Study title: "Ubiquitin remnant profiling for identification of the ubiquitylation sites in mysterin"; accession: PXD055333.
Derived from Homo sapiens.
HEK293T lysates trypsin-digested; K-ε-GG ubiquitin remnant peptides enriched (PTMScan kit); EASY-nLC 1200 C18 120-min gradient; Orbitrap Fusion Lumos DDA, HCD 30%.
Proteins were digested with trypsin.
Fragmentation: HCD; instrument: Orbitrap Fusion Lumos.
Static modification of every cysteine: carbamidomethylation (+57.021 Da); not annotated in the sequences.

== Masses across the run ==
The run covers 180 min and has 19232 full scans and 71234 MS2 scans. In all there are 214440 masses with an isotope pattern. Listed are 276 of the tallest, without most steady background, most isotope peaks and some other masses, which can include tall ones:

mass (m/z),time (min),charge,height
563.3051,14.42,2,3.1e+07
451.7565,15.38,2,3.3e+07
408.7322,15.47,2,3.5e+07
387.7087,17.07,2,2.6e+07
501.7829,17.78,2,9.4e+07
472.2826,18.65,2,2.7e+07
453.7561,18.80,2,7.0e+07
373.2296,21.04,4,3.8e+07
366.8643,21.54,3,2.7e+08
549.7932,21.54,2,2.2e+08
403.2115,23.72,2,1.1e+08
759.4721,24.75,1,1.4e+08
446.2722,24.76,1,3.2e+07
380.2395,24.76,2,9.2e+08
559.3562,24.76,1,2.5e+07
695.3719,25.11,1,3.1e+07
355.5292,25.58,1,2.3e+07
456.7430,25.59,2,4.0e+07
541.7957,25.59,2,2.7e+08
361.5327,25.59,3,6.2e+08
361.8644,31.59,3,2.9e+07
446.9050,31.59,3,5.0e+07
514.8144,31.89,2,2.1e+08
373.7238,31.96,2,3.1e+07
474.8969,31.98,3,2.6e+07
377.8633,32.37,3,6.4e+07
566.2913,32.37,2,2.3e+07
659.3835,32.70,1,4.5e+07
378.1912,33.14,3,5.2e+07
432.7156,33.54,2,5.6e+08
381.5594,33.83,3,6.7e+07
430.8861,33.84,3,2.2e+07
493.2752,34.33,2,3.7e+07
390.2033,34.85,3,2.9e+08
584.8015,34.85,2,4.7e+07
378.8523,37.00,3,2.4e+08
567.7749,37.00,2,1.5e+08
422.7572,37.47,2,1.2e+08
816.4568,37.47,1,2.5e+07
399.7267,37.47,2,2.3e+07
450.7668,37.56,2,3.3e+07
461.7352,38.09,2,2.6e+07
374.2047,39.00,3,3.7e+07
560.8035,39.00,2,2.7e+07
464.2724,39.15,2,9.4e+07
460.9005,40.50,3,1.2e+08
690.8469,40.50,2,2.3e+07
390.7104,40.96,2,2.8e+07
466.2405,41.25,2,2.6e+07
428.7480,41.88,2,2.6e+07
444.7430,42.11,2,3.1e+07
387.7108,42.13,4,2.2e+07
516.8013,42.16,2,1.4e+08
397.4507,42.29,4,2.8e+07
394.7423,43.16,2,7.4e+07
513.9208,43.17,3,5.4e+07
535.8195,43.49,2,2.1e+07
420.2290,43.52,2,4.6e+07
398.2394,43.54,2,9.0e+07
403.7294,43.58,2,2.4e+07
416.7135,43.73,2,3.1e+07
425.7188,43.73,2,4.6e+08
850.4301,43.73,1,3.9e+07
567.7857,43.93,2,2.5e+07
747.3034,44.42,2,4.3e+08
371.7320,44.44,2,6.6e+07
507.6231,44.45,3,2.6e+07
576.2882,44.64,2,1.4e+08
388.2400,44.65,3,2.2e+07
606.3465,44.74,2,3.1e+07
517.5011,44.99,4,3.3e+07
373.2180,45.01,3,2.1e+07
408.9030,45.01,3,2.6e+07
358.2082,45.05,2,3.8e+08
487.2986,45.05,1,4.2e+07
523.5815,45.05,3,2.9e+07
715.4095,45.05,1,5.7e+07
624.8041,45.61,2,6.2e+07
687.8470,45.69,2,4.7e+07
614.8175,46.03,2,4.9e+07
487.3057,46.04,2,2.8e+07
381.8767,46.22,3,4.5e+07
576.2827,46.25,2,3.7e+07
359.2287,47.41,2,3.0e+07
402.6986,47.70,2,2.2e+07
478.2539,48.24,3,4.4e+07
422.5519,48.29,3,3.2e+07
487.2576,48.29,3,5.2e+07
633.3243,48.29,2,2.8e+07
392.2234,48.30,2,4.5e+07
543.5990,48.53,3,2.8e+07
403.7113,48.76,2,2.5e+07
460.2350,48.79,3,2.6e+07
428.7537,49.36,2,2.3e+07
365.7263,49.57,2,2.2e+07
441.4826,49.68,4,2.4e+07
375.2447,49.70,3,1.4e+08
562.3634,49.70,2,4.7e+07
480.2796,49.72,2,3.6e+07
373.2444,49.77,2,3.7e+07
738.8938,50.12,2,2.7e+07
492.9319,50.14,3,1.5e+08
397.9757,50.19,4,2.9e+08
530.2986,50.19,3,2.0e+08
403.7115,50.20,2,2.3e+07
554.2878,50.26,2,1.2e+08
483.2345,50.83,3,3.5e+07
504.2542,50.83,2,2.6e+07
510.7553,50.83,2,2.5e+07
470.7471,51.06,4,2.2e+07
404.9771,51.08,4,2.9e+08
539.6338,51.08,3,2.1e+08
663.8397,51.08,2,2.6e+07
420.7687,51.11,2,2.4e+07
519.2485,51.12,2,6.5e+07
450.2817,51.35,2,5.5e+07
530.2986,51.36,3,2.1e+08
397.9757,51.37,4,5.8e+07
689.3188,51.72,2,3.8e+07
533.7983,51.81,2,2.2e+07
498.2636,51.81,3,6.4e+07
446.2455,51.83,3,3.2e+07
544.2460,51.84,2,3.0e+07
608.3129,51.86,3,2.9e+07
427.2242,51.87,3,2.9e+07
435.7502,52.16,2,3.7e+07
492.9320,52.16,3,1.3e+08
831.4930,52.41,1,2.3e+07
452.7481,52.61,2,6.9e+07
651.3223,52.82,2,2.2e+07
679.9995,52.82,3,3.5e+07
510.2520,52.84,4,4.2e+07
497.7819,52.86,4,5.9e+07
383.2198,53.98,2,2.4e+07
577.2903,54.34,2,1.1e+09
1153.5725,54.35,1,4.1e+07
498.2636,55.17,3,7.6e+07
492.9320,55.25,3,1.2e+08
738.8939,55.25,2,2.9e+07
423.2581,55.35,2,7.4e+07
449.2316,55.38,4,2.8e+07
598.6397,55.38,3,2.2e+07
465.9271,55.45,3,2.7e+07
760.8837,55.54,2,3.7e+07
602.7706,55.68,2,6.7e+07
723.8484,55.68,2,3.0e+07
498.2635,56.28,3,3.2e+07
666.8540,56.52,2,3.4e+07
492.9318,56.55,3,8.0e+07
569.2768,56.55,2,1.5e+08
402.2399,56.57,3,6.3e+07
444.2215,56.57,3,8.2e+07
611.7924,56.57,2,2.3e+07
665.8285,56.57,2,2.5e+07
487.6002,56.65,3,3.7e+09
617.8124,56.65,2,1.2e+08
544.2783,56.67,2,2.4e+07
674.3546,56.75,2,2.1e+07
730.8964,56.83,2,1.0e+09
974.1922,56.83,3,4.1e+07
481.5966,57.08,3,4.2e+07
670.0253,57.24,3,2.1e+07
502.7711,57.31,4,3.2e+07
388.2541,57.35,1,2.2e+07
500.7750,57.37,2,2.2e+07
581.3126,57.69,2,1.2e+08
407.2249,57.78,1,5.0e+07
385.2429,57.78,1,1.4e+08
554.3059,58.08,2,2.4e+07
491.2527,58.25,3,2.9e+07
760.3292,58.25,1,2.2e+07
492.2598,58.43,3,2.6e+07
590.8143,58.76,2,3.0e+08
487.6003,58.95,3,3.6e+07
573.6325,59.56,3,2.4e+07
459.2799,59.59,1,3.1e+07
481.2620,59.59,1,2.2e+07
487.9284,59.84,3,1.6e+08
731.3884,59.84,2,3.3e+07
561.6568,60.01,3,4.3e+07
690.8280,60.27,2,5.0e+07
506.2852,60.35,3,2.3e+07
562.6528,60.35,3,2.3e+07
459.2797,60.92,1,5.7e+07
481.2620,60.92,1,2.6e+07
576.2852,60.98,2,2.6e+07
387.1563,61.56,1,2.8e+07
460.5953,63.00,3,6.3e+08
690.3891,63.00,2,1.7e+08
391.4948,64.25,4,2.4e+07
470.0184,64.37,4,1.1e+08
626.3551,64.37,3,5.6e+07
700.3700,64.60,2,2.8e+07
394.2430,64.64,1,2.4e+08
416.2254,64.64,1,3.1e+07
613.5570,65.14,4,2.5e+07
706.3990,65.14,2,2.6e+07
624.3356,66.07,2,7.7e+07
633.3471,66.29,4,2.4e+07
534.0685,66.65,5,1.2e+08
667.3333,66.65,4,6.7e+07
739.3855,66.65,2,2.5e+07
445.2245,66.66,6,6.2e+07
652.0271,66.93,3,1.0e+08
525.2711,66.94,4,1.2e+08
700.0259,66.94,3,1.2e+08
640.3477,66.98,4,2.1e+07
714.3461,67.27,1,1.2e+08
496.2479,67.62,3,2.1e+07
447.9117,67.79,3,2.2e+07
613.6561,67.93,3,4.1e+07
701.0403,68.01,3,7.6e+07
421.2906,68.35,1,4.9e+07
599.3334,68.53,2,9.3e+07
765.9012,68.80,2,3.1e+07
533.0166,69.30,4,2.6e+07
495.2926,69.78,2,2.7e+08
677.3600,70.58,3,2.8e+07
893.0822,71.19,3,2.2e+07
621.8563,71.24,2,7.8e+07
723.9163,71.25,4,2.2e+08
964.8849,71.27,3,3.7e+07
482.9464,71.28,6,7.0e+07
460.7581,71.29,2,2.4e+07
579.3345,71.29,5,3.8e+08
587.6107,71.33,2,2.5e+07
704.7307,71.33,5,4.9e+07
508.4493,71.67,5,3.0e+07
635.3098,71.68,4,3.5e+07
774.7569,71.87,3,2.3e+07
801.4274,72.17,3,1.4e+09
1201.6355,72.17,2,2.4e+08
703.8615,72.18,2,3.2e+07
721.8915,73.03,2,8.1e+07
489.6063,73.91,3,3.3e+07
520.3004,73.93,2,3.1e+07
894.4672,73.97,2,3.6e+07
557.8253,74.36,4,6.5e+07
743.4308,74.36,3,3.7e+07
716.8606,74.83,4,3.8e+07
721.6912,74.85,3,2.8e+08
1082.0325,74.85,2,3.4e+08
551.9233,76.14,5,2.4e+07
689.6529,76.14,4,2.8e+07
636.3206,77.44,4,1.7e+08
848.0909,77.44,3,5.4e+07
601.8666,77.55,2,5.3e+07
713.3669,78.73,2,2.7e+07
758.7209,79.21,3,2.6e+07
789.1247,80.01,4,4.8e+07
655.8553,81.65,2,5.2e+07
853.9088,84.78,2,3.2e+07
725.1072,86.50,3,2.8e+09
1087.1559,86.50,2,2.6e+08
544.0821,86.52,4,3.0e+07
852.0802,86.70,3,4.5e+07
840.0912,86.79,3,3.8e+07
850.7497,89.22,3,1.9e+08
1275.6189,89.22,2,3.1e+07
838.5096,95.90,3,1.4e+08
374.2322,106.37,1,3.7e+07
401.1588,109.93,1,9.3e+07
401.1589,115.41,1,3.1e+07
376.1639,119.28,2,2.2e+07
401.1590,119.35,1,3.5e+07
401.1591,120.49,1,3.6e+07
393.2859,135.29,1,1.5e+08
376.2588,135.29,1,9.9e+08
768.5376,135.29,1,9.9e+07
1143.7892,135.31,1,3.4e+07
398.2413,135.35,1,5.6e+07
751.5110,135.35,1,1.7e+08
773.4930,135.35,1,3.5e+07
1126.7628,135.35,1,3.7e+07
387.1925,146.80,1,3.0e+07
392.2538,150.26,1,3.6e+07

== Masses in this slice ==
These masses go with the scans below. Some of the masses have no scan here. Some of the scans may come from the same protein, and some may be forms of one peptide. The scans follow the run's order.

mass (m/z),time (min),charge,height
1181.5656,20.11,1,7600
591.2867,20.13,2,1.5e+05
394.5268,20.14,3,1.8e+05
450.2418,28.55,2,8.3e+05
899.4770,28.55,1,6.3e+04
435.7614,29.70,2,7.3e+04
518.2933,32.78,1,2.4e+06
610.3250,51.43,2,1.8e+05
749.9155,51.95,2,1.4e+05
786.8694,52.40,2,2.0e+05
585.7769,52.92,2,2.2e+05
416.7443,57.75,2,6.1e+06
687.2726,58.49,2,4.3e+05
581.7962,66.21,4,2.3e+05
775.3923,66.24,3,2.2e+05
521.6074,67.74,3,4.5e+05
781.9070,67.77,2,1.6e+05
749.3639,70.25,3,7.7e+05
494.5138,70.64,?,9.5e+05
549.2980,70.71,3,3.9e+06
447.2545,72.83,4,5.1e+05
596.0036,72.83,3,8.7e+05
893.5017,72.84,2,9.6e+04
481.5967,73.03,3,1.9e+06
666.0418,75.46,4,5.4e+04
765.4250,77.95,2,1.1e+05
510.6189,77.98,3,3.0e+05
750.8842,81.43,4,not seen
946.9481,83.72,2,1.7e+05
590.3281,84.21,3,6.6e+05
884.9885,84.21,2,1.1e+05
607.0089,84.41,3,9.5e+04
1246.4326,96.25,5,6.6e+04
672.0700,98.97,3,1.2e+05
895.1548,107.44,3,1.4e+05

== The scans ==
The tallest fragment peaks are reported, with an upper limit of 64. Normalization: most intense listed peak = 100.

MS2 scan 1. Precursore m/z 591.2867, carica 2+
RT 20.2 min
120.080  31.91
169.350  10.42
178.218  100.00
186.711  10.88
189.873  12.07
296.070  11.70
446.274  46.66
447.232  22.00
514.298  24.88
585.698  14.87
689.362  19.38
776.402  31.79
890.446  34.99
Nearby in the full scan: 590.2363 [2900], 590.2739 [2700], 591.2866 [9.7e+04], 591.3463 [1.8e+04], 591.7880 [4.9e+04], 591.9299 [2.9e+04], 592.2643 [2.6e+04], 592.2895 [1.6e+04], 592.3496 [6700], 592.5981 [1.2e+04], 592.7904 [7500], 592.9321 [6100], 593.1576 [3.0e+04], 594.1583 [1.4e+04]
Assignment: SGFNSK(gg)SGQR
Conf.: very likely
Protein: Heterogeneous nuclear ribonucleoproteins C1/C2 (HNRNPC, P07910)
Peak labels: 447.232 (y4+) | 689.362 (y5+) | 776.402 (y6+) | 890.446 (y7+) | 120.080 (imm. F)

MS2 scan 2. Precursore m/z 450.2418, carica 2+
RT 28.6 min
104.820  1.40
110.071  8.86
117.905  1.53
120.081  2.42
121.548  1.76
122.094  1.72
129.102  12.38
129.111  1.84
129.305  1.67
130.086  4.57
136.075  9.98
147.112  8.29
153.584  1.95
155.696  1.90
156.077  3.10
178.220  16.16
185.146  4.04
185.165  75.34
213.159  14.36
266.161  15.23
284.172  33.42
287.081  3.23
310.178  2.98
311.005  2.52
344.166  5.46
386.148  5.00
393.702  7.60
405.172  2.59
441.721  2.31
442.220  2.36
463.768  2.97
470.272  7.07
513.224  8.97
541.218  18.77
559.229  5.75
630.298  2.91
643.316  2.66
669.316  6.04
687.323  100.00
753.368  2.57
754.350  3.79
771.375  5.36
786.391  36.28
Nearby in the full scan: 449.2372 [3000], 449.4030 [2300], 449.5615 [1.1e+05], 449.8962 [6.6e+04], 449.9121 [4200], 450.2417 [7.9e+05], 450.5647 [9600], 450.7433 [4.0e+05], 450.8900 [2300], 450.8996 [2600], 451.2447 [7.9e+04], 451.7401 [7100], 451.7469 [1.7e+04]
Assignment: IVGCSVHK
Conf.: near certain
Protein: Heterogeneous nuclear ribonucleoproteins C1/C2 (HNRNPC, P07910) (or a close relative)
Peak labels: 147.112 (y1+) | 284.172 (y2+) | 470.272 (y4+) | 630.298 (y5+) | 687.323 (y6+) | 344.166 (y6++) | 786.391 (y7+) | 393.702 (y7++) | 213.159 (b2+) | 753.368 (b7+) | 129.102 (y1-H2O+) | 130.086 (y1-NH3+) | 266.161 (y2-H2O+) | 669.316 (y6-H2O+) | 185.165 (a2+) | 110.071 (imm. H)

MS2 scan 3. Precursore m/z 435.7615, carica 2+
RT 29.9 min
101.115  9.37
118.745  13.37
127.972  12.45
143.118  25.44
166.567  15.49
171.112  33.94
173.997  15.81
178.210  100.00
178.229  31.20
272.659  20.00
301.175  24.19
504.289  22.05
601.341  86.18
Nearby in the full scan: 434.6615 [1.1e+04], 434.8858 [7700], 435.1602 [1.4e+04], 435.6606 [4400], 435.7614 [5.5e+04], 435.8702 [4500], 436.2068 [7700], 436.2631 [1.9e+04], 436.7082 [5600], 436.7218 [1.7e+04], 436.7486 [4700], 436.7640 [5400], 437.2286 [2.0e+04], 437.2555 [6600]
Assignment: AVVPSK(gg)R
Conf.: near certain
Protein: Heterogeneous nuclear ribonucleoproteins C1/C2 (HNRNPC, P07910) (or a close relative)
Peak labels: 504.289 (y3+) | 601.341 (y4+) | 301.175 (y4++) | 171.112 (b2+) | 143.118 (a2+)

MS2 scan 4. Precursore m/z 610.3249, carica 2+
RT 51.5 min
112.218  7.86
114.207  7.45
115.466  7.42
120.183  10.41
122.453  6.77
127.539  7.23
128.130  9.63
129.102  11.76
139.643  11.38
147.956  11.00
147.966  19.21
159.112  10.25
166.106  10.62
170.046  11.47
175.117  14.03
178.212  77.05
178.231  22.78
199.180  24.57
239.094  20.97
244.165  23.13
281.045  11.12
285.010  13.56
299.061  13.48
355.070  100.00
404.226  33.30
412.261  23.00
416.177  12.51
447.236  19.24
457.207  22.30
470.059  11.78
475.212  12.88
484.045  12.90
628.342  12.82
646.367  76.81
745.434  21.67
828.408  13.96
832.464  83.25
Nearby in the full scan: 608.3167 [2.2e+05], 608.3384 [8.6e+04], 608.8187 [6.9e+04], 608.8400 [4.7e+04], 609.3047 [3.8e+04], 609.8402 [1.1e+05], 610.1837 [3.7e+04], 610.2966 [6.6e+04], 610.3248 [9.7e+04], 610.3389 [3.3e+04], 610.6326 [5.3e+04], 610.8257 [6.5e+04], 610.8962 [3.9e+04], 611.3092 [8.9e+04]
Assignment: (pyro)-QYISVK(gg)TQR
Conf.: near certain
Protein: Ribosomal RNA processing protein 1 homolog B (RRP1B, Q14684)
Peak labels: 175.117 (y1+) | 404.226 (y3+) | 646.367 (y4+) | 745.434 (y5+) | 832.464 (y6+) | 475.212 (b4+) | 457.207 (b4-H2O+)

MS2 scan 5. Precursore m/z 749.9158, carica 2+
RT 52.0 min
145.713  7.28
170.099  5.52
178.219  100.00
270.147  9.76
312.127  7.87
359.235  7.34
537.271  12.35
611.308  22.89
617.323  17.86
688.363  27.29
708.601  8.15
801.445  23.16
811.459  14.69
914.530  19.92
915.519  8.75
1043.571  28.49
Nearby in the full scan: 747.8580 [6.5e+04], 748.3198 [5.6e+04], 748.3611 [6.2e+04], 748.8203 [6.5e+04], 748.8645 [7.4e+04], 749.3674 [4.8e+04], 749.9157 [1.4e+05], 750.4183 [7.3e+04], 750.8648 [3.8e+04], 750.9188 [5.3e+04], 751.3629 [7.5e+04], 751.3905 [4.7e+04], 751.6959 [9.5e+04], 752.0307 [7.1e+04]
Assignment: VGGK(gg)ELLADQNLK
Conf.: very likely
Protein: Ribosomal RNA processing protein 1 homolog B (RRP1B, Q14684)
Peak labels: 617.323 (y5+) | 688.363 (y6+) | 801.445 (y7+) | 914.530 (y8+) | 1043.571 (y9+) | 811.459 (b7+) | 611.308 (b11-H2O++)

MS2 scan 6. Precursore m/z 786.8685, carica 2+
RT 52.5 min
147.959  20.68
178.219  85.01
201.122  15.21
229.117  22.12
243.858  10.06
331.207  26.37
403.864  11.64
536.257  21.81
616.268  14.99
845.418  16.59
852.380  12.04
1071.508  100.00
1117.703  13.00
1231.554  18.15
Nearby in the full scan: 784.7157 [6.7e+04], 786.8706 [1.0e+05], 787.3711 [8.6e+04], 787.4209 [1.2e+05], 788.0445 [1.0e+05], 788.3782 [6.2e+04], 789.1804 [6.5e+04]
Assignment: EVLCPESQSPN(deam)GVR
Conf.: very likely
Protein: Ribosomal RNA processing protein 1 homolog B (RRP1B, Q14684)
Peak labels: 331.207 (y3+) | 845.418 (y8+) | 1071.508 (y10+) | 536.257 (y10++) | 1231.554 (y11+) | 616.268 (y11++) | 229.117 (b2+) | 201.122 (a2+)

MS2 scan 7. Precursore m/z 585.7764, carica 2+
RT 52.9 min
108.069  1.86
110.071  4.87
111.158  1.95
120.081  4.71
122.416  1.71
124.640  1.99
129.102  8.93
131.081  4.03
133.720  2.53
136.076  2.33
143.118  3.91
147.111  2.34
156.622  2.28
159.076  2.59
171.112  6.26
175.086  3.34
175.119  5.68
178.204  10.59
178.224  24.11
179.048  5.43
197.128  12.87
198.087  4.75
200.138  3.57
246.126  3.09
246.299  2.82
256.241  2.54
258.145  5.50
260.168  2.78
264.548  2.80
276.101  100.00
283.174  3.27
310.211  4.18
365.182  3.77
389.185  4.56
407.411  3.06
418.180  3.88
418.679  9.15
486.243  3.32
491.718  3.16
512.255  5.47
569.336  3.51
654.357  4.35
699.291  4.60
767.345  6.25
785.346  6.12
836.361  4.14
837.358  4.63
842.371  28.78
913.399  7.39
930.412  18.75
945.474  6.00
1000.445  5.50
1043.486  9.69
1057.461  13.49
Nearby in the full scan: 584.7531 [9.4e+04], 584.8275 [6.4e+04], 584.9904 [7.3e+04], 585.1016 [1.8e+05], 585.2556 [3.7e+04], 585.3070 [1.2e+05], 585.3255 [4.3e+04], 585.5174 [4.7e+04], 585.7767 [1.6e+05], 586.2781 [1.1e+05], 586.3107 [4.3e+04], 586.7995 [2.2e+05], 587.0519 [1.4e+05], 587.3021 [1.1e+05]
Assignment: LGSAGGTDFSMK
Conf.: near certain
Protein: Protein unc-45 homolog A (UNC45A, Q9H3U1)
Peak labels: 147.111 (y1+) | 365.182 (y3+) | 512.255 (y4+) | 785.346 (y7+) | 842.371 (y8+) | 913.399 (y9+) | 1000.445 (y10+) | 1057.461 (y11+) | 171.112 (b2+) | 258.145 (b3+) | 129.102 (y1-H2O+) | 767.345 (y7-H2O+) | 491.718 (y10-H2O++) | 143.118 (a2+) | 120.081 (imm. F)

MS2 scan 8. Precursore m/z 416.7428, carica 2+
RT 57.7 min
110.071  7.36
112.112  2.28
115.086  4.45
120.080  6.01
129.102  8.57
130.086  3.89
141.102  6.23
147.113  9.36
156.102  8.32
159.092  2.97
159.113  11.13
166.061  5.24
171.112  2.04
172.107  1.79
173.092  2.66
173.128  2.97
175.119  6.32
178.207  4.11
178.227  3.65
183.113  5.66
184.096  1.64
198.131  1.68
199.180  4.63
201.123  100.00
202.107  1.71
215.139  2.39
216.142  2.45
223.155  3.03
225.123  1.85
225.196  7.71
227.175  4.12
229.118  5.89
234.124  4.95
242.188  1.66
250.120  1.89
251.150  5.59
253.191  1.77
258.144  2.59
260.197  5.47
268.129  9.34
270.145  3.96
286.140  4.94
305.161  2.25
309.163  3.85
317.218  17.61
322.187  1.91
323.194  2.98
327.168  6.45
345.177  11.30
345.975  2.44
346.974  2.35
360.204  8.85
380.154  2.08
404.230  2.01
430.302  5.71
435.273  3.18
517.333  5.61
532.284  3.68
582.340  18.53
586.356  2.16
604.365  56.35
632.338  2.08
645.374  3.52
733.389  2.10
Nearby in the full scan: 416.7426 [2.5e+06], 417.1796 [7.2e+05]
Assignment: DISSIGLK
Conf.: very likely
Protein: Cullin-associated NEDD8-dissociated protein 1 (CAND1, Q86VP6)
Peak labels: 147.113 (y1+) | 260.197 (y2+) | 317.218 (y3+) | 430.302 (y4+) | 517.333 (y5+) | 604.365 (y6+) | 229.118 (b2+) | 129.102 (y1-H2O+) | 130.086 (y1-NH3+) | 242.188 (y2-H2O+) | 586.356 (y6-H2O+) | 201.123 (a2+) | 171.112 (int(IG)) | 258.144 (int(SIG)) | 345.177 (int(SSIG))

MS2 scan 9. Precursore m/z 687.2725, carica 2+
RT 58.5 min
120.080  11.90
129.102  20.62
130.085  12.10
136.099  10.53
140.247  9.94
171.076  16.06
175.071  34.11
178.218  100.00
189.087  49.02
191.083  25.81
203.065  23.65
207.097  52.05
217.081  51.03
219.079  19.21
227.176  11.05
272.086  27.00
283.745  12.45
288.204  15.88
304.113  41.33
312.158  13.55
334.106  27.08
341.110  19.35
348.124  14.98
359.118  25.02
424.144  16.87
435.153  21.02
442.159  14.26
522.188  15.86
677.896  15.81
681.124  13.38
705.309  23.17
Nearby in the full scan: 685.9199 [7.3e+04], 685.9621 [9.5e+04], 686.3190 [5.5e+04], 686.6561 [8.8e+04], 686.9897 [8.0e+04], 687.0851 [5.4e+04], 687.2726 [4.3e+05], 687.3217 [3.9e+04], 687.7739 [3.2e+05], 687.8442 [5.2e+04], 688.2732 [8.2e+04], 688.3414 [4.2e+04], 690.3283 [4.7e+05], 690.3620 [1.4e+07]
Assignment: DSSSTNLESMDTS
Conf.: very likely
Protein: Cullin-associated NEDD8-dissociated protein 1 (CAND1, Q86VP6)
Peak labels: 207.097 (y2+) | 203.065 (b2+) | 705.309 (b7+) | 189.087 (y2-H2O+) | 304.113 (y3-H2O+) | 435.153 (y4-H2O+) | 522.188 (y5-H2O+) | 272.086 (b3-H2O+) | 359.118 (b4-H2O+) | 175.071 (a2+) | 191.083 (int(SM-CO)) | 217.081 (int(ES)) | 219.079 (int(SM)) | 334.106 (int(SMD)) | 348.124 (int(ESM))

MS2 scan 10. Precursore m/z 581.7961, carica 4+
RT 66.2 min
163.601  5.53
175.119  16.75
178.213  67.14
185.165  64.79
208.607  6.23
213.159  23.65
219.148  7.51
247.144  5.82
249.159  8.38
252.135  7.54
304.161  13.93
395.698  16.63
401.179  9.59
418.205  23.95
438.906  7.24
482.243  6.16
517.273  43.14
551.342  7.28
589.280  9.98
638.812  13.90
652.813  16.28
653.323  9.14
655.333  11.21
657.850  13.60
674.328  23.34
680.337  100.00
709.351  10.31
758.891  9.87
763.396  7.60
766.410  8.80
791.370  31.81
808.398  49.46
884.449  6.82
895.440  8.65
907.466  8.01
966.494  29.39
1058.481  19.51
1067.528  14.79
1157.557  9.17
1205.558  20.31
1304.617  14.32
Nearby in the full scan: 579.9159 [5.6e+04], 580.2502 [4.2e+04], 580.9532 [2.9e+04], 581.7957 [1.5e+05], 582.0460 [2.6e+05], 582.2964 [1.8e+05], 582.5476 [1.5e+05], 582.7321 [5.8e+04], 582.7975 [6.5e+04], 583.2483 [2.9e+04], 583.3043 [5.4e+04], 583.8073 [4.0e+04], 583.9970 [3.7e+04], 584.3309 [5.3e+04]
Assignment: IVGCSVHK(gg)GFAFVQYVNER
Conf.: very likely
Protein: Heterogeneous nuclear ribonucleoproteins C1/C2 (HNRNPC, P07910)
Peak labels: 175.119 (y1+) | 304.161 (y2+) | 418.205 (y3+) | 517.273 (y4+) | 680.337 (y5+) | 808.398 (y6+) | 907.466 (y7+) | 213.159 (b2+) | 709.351 (b12++) | 758.891 (b13++) | 401.179 (y3-NH3+) | 791.370 (y6-NH3+) | 395.698 (y6-H2O++) | 895.440 (b15-H2O++) | 185.165 (a2+) | 219.148 (int(FV-CO)) | 247.144 (int(FV))

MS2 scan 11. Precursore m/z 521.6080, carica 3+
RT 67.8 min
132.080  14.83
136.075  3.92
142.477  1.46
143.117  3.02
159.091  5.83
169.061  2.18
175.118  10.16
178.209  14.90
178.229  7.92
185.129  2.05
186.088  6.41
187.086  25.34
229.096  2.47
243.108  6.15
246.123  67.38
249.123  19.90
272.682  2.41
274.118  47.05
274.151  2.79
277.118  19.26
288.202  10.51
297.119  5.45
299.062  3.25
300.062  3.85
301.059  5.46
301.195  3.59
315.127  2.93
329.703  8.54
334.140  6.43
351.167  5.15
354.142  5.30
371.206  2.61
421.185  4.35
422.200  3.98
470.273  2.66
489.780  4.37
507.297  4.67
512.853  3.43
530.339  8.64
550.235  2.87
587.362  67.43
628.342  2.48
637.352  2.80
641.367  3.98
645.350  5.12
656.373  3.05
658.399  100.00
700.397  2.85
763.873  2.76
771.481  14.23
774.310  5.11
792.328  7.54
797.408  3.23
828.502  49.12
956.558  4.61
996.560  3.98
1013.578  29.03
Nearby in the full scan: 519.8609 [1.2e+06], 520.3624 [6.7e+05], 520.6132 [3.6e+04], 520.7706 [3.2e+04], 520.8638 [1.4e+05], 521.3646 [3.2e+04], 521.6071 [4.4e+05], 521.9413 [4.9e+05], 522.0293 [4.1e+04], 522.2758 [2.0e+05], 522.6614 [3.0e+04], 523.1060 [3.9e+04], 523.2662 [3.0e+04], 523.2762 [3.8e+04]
Assignment: SWFEGQGLAGK(gg)LR
Conf.: near certain
Protein: Protein unc-45 homolog A (UNC45A, Q9H3U1)
Peak labels: 175.118 (y1+) | 288.202 (y2+) | 530.339 (y3+) | 587.362 (y4+) | 658.399 (y5+) | 329.703 (y5++) | 771.481 (y6+) | 828.502 (y7+) | 956.558 (y8+) | 1013.578 (y9+) | 507.297 (y9++) | 645.350 (y11++) | 274.118 (b2+) | 421.185 (b3+) | 792.328 (b7+) | 641.367 (y5-NH3+) | 470.273 (y8-NH3++) | 996.560 (y9-NH3+) | 246.123 (a2+) | 185.129 (int(LA)) | 186.088 (int(GQ)) | 243.108 (int(GQG)) | 249.123 (int(FE-CO)) | 277.118 (int(FE)) | 297.119 (int(EGQ-H2O)) | 315.127 (int(EGQ)) | 334.140 (int(FEG)) | 159.091 (imm. W)

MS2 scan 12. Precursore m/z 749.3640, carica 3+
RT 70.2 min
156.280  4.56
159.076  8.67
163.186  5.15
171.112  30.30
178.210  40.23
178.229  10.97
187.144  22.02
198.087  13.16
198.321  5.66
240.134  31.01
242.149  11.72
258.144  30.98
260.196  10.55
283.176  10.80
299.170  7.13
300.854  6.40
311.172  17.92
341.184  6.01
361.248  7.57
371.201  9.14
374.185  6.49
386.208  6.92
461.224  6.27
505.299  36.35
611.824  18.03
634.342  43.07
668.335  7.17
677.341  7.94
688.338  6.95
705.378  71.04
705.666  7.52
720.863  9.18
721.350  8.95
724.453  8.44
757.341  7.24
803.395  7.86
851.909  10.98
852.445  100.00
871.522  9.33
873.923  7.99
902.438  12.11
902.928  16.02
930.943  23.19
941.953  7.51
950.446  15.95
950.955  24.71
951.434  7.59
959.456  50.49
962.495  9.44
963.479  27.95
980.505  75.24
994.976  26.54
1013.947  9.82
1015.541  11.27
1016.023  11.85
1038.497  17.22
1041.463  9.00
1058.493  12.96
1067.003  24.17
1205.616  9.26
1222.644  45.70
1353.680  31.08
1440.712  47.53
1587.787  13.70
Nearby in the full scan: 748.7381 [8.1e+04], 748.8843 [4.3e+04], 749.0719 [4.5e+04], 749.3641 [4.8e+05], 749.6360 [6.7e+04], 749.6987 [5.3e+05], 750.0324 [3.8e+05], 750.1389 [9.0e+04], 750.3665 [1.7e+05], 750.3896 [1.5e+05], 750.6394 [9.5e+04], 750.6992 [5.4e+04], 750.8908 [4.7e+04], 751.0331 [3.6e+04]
Relative to scan 7, the neutral mass is about 1075.53 Da heavier. Shared peaks include scan 7's b2+ and b3+. Moved by the same mass: scan 7's y1+ to 1222.644 (y10+ here), y3+ to 1440.712 (y12+ here), y4+ to 1587.787 (y13+ here).
Assignment: LGSAGGTDFSMK(gg)QFAEGSTLK
Conf.: near certain
Protein: Protein unc-45 homolog A (UNC45A, Q9H3U1)
Peak labels: 260.196 (y2+) | 361.248 (y3+) | 505.299 (y5+) | 634.342 (y6+) | 705.378 (y7+) | 852.445 (y8+) | 980.505 (y9+) | 1222.644 (y10+) | 611.824 (y10++) | 1353.680 (y11+) | 677.341 (y11++) | 1440.712 (y12+) | 720.863 (y12++) | 1587.787 (y13+) | 851.909 (y14++) | 902.438 (y15++) | 930.943 (y16++) | 959.456 (y17++) | 994.976 (y18++) | 1038.497 (y19++) | 1067.003 (y20++) | 171.112 (b2+) | 258.144 (b3+) | 386.208 (b5+) | 962.495 (y9-H2O+) | 963.479 (y9-NH3+) | 1205.616 (y10-NH3+) | 668.335 (y11-H2O++) | 950.446 (y17-H2O++) | 950.955 (y17-NH3++) | 1058.493 (y20-NH3++) | 240.134 (b3-H2O+) | 311.172 (b4-H2O+) | 159.076 (int(SA)) | 371.201 (int(K(gg)Q)) | 374.185 (int(MK(gg)))

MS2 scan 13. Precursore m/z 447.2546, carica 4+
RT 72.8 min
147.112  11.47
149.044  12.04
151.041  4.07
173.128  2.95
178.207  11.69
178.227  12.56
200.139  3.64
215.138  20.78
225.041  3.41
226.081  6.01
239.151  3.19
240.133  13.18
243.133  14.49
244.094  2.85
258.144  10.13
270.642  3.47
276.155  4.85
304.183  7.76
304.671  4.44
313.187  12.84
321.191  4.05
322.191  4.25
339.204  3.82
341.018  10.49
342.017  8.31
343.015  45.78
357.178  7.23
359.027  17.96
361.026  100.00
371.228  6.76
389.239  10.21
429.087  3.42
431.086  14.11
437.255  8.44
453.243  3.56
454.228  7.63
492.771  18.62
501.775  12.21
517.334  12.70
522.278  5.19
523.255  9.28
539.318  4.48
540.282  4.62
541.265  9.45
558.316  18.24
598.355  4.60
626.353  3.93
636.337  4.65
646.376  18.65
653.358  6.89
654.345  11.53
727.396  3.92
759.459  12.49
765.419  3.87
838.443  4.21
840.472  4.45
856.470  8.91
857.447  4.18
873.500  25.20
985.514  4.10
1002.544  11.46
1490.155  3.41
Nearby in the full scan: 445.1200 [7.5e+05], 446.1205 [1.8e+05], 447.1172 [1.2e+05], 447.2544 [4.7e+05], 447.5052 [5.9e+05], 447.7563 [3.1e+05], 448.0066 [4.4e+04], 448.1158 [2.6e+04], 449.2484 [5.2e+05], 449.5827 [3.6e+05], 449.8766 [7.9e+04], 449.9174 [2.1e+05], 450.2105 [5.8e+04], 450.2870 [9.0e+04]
Assignment: QKVDSLLENLEKIEK
Conf.: near certain
Protein: Heterogeneous nuclear ribonucleoproteins C1/C2 (HNRNPC, P07910) (or a close relative)
Peak labels: 147.112 (y1+) | 276.155 (y2+) | 389.239 (y3+) | 517.334 (y4+) | 646.376 (y5+) | 759.459 (y6+) | 873.500 (y7+) | 437.255 (y7++) | 1002.544 (y8+) | 501.775 (y8++) | 558.316 (y9++) | 765.419 (y13++) | 258.144 (y2-H2O+) | 371.228 (y3-H2O+) | 856.470 (y7-NH3+) | 985.514 (y8-NH3+) | 492.771 (y8-H2O++) | 239.151 (b2-H2O+) | 240.133 (b2-NH3+) | 339.204 (b3-NH3+) | 453.243 (b4-H2O+) | 454.228 (b4-NH3+) | 540.282 (b5-H2O+) | 541.265 (b5-NH3+) | 270.642 (b5-H2O++) | 653.358 (b6-H2O+) | 654.345 (b6-NH3+) | 215.138 (int(LE-CO)) | 226.081 (int(EN-H2O)) | 243.133 (int(LE)) | 244.094 (int(EN)) | 357.178 (int(LEN))

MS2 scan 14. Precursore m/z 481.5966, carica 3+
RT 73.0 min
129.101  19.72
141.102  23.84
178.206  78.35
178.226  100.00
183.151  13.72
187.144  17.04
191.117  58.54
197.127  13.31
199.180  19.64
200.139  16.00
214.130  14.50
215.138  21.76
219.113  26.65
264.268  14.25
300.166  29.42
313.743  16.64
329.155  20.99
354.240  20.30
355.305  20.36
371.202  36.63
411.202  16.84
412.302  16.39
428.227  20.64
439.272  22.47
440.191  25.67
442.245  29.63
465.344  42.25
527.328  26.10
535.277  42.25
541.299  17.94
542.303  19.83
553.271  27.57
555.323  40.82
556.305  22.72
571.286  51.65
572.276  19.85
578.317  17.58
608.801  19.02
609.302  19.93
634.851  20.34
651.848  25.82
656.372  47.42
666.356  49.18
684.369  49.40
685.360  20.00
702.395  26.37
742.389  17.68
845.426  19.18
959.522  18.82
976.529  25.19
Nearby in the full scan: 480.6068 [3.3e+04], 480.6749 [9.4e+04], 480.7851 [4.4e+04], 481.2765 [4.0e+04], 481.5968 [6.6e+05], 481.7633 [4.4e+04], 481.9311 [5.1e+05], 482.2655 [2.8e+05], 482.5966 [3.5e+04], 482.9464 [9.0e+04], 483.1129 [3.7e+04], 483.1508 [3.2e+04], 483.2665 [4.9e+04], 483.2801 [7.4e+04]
Assignment: no peptide assigned

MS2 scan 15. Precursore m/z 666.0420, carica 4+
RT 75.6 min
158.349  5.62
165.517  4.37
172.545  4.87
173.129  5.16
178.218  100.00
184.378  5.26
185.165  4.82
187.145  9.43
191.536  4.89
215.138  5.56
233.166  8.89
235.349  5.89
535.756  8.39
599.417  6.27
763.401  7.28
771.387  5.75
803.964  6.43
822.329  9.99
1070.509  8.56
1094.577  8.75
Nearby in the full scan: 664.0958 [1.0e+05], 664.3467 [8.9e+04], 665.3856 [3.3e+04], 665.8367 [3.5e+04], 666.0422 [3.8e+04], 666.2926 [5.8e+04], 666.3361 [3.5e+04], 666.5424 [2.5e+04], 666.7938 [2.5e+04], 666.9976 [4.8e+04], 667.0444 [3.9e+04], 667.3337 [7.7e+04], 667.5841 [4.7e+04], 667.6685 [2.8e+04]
Assignment: unknown

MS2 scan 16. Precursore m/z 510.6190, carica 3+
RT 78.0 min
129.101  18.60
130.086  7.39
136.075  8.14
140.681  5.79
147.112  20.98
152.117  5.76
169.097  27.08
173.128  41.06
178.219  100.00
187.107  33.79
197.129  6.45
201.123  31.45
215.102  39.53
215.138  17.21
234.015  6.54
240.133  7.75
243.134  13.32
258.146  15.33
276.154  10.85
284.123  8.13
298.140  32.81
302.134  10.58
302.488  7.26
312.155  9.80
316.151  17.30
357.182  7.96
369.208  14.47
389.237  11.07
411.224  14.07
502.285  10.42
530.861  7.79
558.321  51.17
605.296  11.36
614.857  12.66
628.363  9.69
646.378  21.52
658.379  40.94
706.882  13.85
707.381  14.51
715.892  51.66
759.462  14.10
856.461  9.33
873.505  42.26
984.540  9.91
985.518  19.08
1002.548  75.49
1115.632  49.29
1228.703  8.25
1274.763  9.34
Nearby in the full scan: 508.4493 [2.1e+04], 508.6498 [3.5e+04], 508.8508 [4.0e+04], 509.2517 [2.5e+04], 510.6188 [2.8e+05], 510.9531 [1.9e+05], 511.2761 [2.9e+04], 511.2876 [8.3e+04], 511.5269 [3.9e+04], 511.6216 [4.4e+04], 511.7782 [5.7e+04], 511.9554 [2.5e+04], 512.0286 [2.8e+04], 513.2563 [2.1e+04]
Relative to scan 13, this peptide measures about 256.15 Da lighter. Shared peaks include scan 13's y1+, y2+, y3+, y5+, y6+, y7+, y8+ and y9++.
Assignment: VDSLLENLEKIEK
Conf.: near certain
Protein: Heterogeneous nuclear ribonucleoproteins C1/C2 (HNRNPC, P07910) (or a close relative)
Peak labels: 147.112 (y1+) | 276.154 (y2+) | 389.237 (y3+) | 646.378 (y5+) | 759.462 (y6+) | 873.505 (y7+) | 1002.548 (y8+) | 1115.632 (y9+) | 558.321 (y9++) | 1228.703 (y10+) | 614.857 (y10++) | 658.379 (y11++) | 715.892 (y12++) | 215.102 (b2+) | 302.134 (b3+) | 129.101 (y1-H2O+) | 130.086 (y1-NH3+) | 258.146 (y2-H2O+) | 628.363 (y5-H2O+) | 984.540 (y8-H2O+) | 985.518 (y8-NH3+) | 706.882 (y12-H2O++) | 707.381 (y12-NH3++) | 284.123 (b3-H2O+) | 187.107 (a2+) | 173.128 (int(SL-CO)) | 201.123 (int(SL)) | 215.138 (int(LE-CO)) | 243.134 (int(LE)) | 298.140 (int(DSL-H2O)) | 316.151 (int(DSL))

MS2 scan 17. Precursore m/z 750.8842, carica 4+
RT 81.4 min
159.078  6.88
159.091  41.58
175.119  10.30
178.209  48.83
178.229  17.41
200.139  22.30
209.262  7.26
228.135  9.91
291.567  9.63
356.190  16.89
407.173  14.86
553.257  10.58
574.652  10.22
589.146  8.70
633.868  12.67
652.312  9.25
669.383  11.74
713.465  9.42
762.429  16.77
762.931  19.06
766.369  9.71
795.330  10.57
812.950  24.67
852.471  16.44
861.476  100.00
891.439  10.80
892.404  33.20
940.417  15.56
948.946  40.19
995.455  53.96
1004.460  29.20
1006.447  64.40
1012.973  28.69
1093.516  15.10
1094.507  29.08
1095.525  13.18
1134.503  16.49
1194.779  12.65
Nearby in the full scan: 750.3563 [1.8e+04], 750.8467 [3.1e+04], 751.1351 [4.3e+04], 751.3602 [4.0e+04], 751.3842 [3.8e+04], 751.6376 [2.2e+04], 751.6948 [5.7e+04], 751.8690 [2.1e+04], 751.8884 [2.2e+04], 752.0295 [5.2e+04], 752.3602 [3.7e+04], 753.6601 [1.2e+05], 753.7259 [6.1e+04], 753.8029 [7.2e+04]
Assignment: YK(gg)SLCPETWPTWAGRPQDGVAVLVR
Conf.: very likely
Protein: Unconventional myosin-Ic (MYO1C, O00159)
Peak labels: 175.119 (y1+) | 713.465 (y7+) | 633.868 (y12++) | 669.383 (y13++) | 762.429 (y14++) | 812.950 (y15++) | 861.476 (y16++) | 574.652 (y16+++) | 1093.516 (b8+) | 852.471 (y16-H2O++) | 228.135 (int(GVA)) | 159.091 (imm. W) | 762.931 (y14++ M+1)

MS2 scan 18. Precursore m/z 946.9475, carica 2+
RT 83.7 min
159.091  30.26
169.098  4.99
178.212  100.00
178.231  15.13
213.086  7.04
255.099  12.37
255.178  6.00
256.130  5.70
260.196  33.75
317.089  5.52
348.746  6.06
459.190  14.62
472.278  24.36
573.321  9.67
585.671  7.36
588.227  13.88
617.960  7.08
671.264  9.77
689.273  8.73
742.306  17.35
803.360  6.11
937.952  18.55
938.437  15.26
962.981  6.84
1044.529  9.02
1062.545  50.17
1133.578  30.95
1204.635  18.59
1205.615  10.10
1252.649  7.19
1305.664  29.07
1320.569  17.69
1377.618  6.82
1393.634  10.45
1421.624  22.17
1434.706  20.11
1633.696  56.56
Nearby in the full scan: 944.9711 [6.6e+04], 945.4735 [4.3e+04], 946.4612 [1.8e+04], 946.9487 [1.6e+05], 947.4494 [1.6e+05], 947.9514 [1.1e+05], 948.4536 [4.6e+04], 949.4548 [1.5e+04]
Assignment: unidentified

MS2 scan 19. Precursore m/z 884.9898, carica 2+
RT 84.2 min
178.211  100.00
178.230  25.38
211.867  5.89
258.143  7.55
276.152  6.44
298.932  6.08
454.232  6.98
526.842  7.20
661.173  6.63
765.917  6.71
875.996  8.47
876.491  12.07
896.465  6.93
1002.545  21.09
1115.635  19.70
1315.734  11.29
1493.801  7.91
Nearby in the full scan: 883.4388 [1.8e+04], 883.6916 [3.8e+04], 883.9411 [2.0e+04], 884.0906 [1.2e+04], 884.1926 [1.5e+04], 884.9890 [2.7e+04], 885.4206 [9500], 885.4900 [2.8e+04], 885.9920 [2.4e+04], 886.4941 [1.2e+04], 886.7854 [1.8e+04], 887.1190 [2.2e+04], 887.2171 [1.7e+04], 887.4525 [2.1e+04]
Relative to scan 16, this peptide measures about 239.13 Da heavier. Recurring here: scan 16's y2+, y8+ and y9+. Moved by the same mass: scan 16's b2+ to 454.232 (b4+ here).
Assignment: (pyro)-QKVDSLLENLEKIEK
Conf.: very likely
Protein: Heterogeneous nuclear ribonucleoproteins C1/C2 (HNRNPC, P07910) (or a close relative)
Peak labels: 276.152 (y2+) | 1002.545 (y8+) | 1115.635 (y9+) | 1315.734 (y11+) | 454.232 (b4+) | 896.465 (b8+) | 1493.801 (b13+) | 258.143 (y2-H2O+) | 875.996 (prec-H2O++) | 876.491 (prec-NH3++)

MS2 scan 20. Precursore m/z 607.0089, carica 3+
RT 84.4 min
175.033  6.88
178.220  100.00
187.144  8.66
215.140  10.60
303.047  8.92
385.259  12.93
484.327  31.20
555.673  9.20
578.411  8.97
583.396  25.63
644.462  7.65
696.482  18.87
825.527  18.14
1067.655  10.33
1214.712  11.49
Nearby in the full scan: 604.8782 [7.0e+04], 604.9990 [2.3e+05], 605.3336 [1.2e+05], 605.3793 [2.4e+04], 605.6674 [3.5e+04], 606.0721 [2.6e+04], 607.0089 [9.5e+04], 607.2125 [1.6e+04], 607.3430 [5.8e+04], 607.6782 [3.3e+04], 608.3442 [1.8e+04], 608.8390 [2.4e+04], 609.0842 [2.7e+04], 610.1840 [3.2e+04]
Assignment: ITDFQFK(gg)ELVVLPR
Conf.: near certain
Protein: MOB kinase activator 2 (MOB2, Q70IA6)
Peak labels: 385.259 (y3+) | 484.327 (y4+) | 583.396 (y5+) | 696.482 (y6+) | 825.527 (y7+) | 1067.655 (y8+) | 215.140 (b2+) | 187.144 (a2+)

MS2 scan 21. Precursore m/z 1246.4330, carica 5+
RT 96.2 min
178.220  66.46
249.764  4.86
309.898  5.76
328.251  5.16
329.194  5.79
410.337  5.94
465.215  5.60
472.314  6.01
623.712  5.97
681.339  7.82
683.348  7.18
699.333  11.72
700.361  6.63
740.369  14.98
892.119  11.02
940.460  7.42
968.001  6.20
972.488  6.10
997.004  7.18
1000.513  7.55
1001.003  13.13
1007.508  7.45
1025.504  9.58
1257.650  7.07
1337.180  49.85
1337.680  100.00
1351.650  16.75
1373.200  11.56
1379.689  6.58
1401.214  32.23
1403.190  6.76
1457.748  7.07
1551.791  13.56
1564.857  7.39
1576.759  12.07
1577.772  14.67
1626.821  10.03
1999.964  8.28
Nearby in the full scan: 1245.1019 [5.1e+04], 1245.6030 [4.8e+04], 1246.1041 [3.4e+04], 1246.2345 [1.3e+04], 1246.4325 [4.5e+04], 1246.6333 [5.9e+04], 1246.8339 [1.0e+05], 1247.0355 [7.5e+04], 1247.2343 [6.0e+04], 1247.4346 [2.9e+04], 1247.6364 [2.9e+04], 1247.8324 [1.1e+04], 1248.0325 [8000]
Assignment: not identified

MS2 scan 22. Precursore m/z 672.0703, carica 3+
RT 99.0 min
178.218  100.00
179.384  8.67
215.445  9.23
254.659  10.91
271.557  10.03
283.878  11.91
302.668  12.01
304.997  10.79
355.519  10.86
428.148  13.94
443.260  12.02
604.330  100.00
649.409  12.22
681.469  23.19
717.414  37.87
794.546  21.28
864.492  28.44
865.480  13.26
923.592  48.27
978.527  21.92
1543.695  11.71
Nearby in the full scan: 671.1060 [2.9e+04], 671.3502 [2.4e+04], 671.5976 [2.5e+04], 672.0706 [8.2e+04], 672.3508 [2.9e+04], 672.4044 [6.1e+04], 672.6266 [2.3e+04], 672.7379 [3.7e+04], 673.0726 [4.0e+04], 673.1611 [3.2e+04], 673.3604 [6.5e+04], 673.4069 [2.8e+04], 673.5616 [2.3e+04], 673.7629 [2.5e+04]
Assignment: LK(gg)LVLLELNFLPTTGTK
Conf.: very likely
Protein: 26S proteasome non-ATPase regulatory subunit 8 (PSMD8, P48556)
Peak labels: 604.330 (y6+) | 302.668 (y6++) | 717.414 (y7+) | 864.492 (y8+) | 978.527 (y9+) | 681.469 (b5+) | 794.546 (b6+) | 923.592 (b7+) | 649.409 (b10++)

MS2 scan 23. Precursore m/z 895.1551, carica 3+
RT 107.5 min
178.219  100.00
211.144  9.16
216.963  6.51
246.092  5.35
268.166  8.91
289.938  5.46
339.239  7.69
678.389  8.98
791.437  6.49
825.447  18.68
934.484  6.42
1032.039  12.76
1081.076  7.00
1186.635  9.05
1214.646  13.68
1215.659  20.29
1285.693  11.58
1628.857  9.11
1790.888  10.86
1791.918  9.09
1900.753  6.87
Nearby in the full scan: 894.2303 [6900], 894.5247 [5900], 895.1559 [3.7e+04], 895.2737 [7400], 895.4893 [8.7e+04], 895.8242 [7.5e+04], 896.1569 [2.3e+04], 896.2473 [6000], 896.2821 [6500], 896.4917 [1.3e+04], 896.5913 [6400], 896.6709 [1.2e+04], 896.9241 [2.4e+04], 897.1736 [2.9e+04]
Assignment: AALGPLVTGLYDVQAFK(gg)FGDFVLK
Conf.: very likely
Protein: Uridine 5'-monophosphate synthase (UMPS, P11172)
Peak labels: 678.389 (y6+) | 825.447 (y7+) | 1214.646 (y9+) | 1285.693 (y10+) | 1790.888 (y14+) | 1081.076 (y18++) | 1032.039 (b19++) | 268.166 (int(LGP)) | 1215.659 (y9+ M+1)

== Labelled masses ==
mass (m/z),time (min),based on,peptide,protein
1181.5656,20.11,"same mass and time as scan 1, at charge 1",SGFNSK(gg)SGQR,HNRNPC
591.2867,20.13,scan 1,SGFNSK(gg)SGQR,HNRNPC
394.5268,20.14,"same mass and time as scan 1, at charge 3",SGFNSK(gg)SGQR,HNRNPC
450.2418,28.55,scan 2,IVGCSVHK,HNRNPC (or a close relative)
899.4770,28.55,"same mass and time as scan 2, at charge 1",IVGCSVHK,HNRNPC (or a close relative)
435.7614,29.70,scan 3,AVVPSK(gg)R,HNRNPC (or a close relative)
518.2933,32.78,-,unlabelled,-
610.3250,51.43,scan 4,(pyro)-QYISVK(gg)TQR,RRP1B
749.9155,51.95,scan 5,VGGK(gg)ELLADQNLK,RRP1B
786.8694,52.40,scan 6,EVLCPESQSPN(deam)GVR,RRP1B
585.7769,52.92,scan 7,LGSAGGTDFSMK,UNC45A
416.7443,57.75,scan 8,DISSIGLK,CAND1
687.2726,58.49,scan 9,DSSSTNLESMDTS,CAND1
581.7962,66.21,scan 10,IVGCSVHK(gg)GFAFVQYVNER,HNRNPC
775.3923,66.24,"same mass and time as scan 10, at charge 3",IVGCSVHK(gg)GFAFVQYVNER,HNRNPC
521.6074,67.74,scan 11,SWFEGQGLAGK(gg)LR,UNC45A
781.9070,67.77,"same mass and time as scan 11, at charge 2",SWFEGQGLAGK(gg)LR,UNC45A
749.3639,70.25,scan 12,LGSAGGTDFSMK(gg)QFAEGSTLK,UNC45A
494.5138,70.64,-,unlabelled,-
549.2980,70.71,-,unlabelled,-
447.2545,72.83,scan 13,QKVDSLLENLEKIEK,HNRNPC (or a close relative)
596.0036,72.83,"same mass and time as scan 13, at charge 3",QKVDSLLENLEKIEK,HNRNPC (or a close relative)
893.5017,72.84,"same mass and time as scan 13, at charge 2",QKVDSLLENLEKIEK,HNRNPC (or a close relative)
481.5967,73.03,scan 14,unlabelled,-
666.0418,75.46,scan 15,unlabelled,-
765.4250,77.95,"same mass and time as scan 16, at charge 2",VDSLLENLEKIEK,HNRNPC (or a close relative)
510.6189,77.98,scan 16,VDSLLENLEKIEK,HNRNPC (or a close relative)
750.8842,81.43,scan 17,YK(gg)SLCPETWPTWAGRPQDGVAVLVR,MYO1C
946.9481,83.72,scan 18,unlabelled,-
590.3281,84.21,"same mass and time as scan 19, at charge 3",(pyro)-QKVDSLLENLEKIEK,HNRNPC (or a close relative)
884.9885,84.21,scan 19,(pyro)-QKVDSLLENLEKIEK,HNRNPC (or a close relative)
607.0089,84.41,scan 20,ITDFQFK(gg)ELVVLPR,MOB2
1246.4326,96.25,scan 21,unlabelled,-
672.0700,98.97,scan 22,LK(gg)LVLLELNFLPTTGTK,PSMD8
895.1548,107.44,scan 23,AALGPLVTGLYDVQAFK(gg)FGDFVLK,UMPS

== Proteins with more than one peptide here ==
- Scans 1, 2, 3, 10, 13, 16 and 19: 6 peptides of Heterogeneous nuclear ribonucleoproteins C1/C2 (HNRNPC, P07910). These scans cover residues 43-61, 152-158, 171-180 and 205-219 of its 306 residues. 4 of the peptides could also come from a close relative.
- Scans 4, 5 and 6: 3 peptides of Ribosomal RNA processing protein 1 homolog B (RRP1B, Q14684). These scans cover residues 33-41, 152-165 and 179-191 of its 758 residues.
- Scans 7, 11 and 12: 3 peptides of Protein unc-45 homolog A (UNC45A, Q9H3U1). These scans cover residues 401-413 and 505-525 of its 944 residues.
- Scans 8 and 9: 2 peptides of Cullin-associated NEDD8-dissociated protein 1 (CAND1, Q86VP6). These scans cover residues 104-111 and 1218-1230 of its 1230 residues.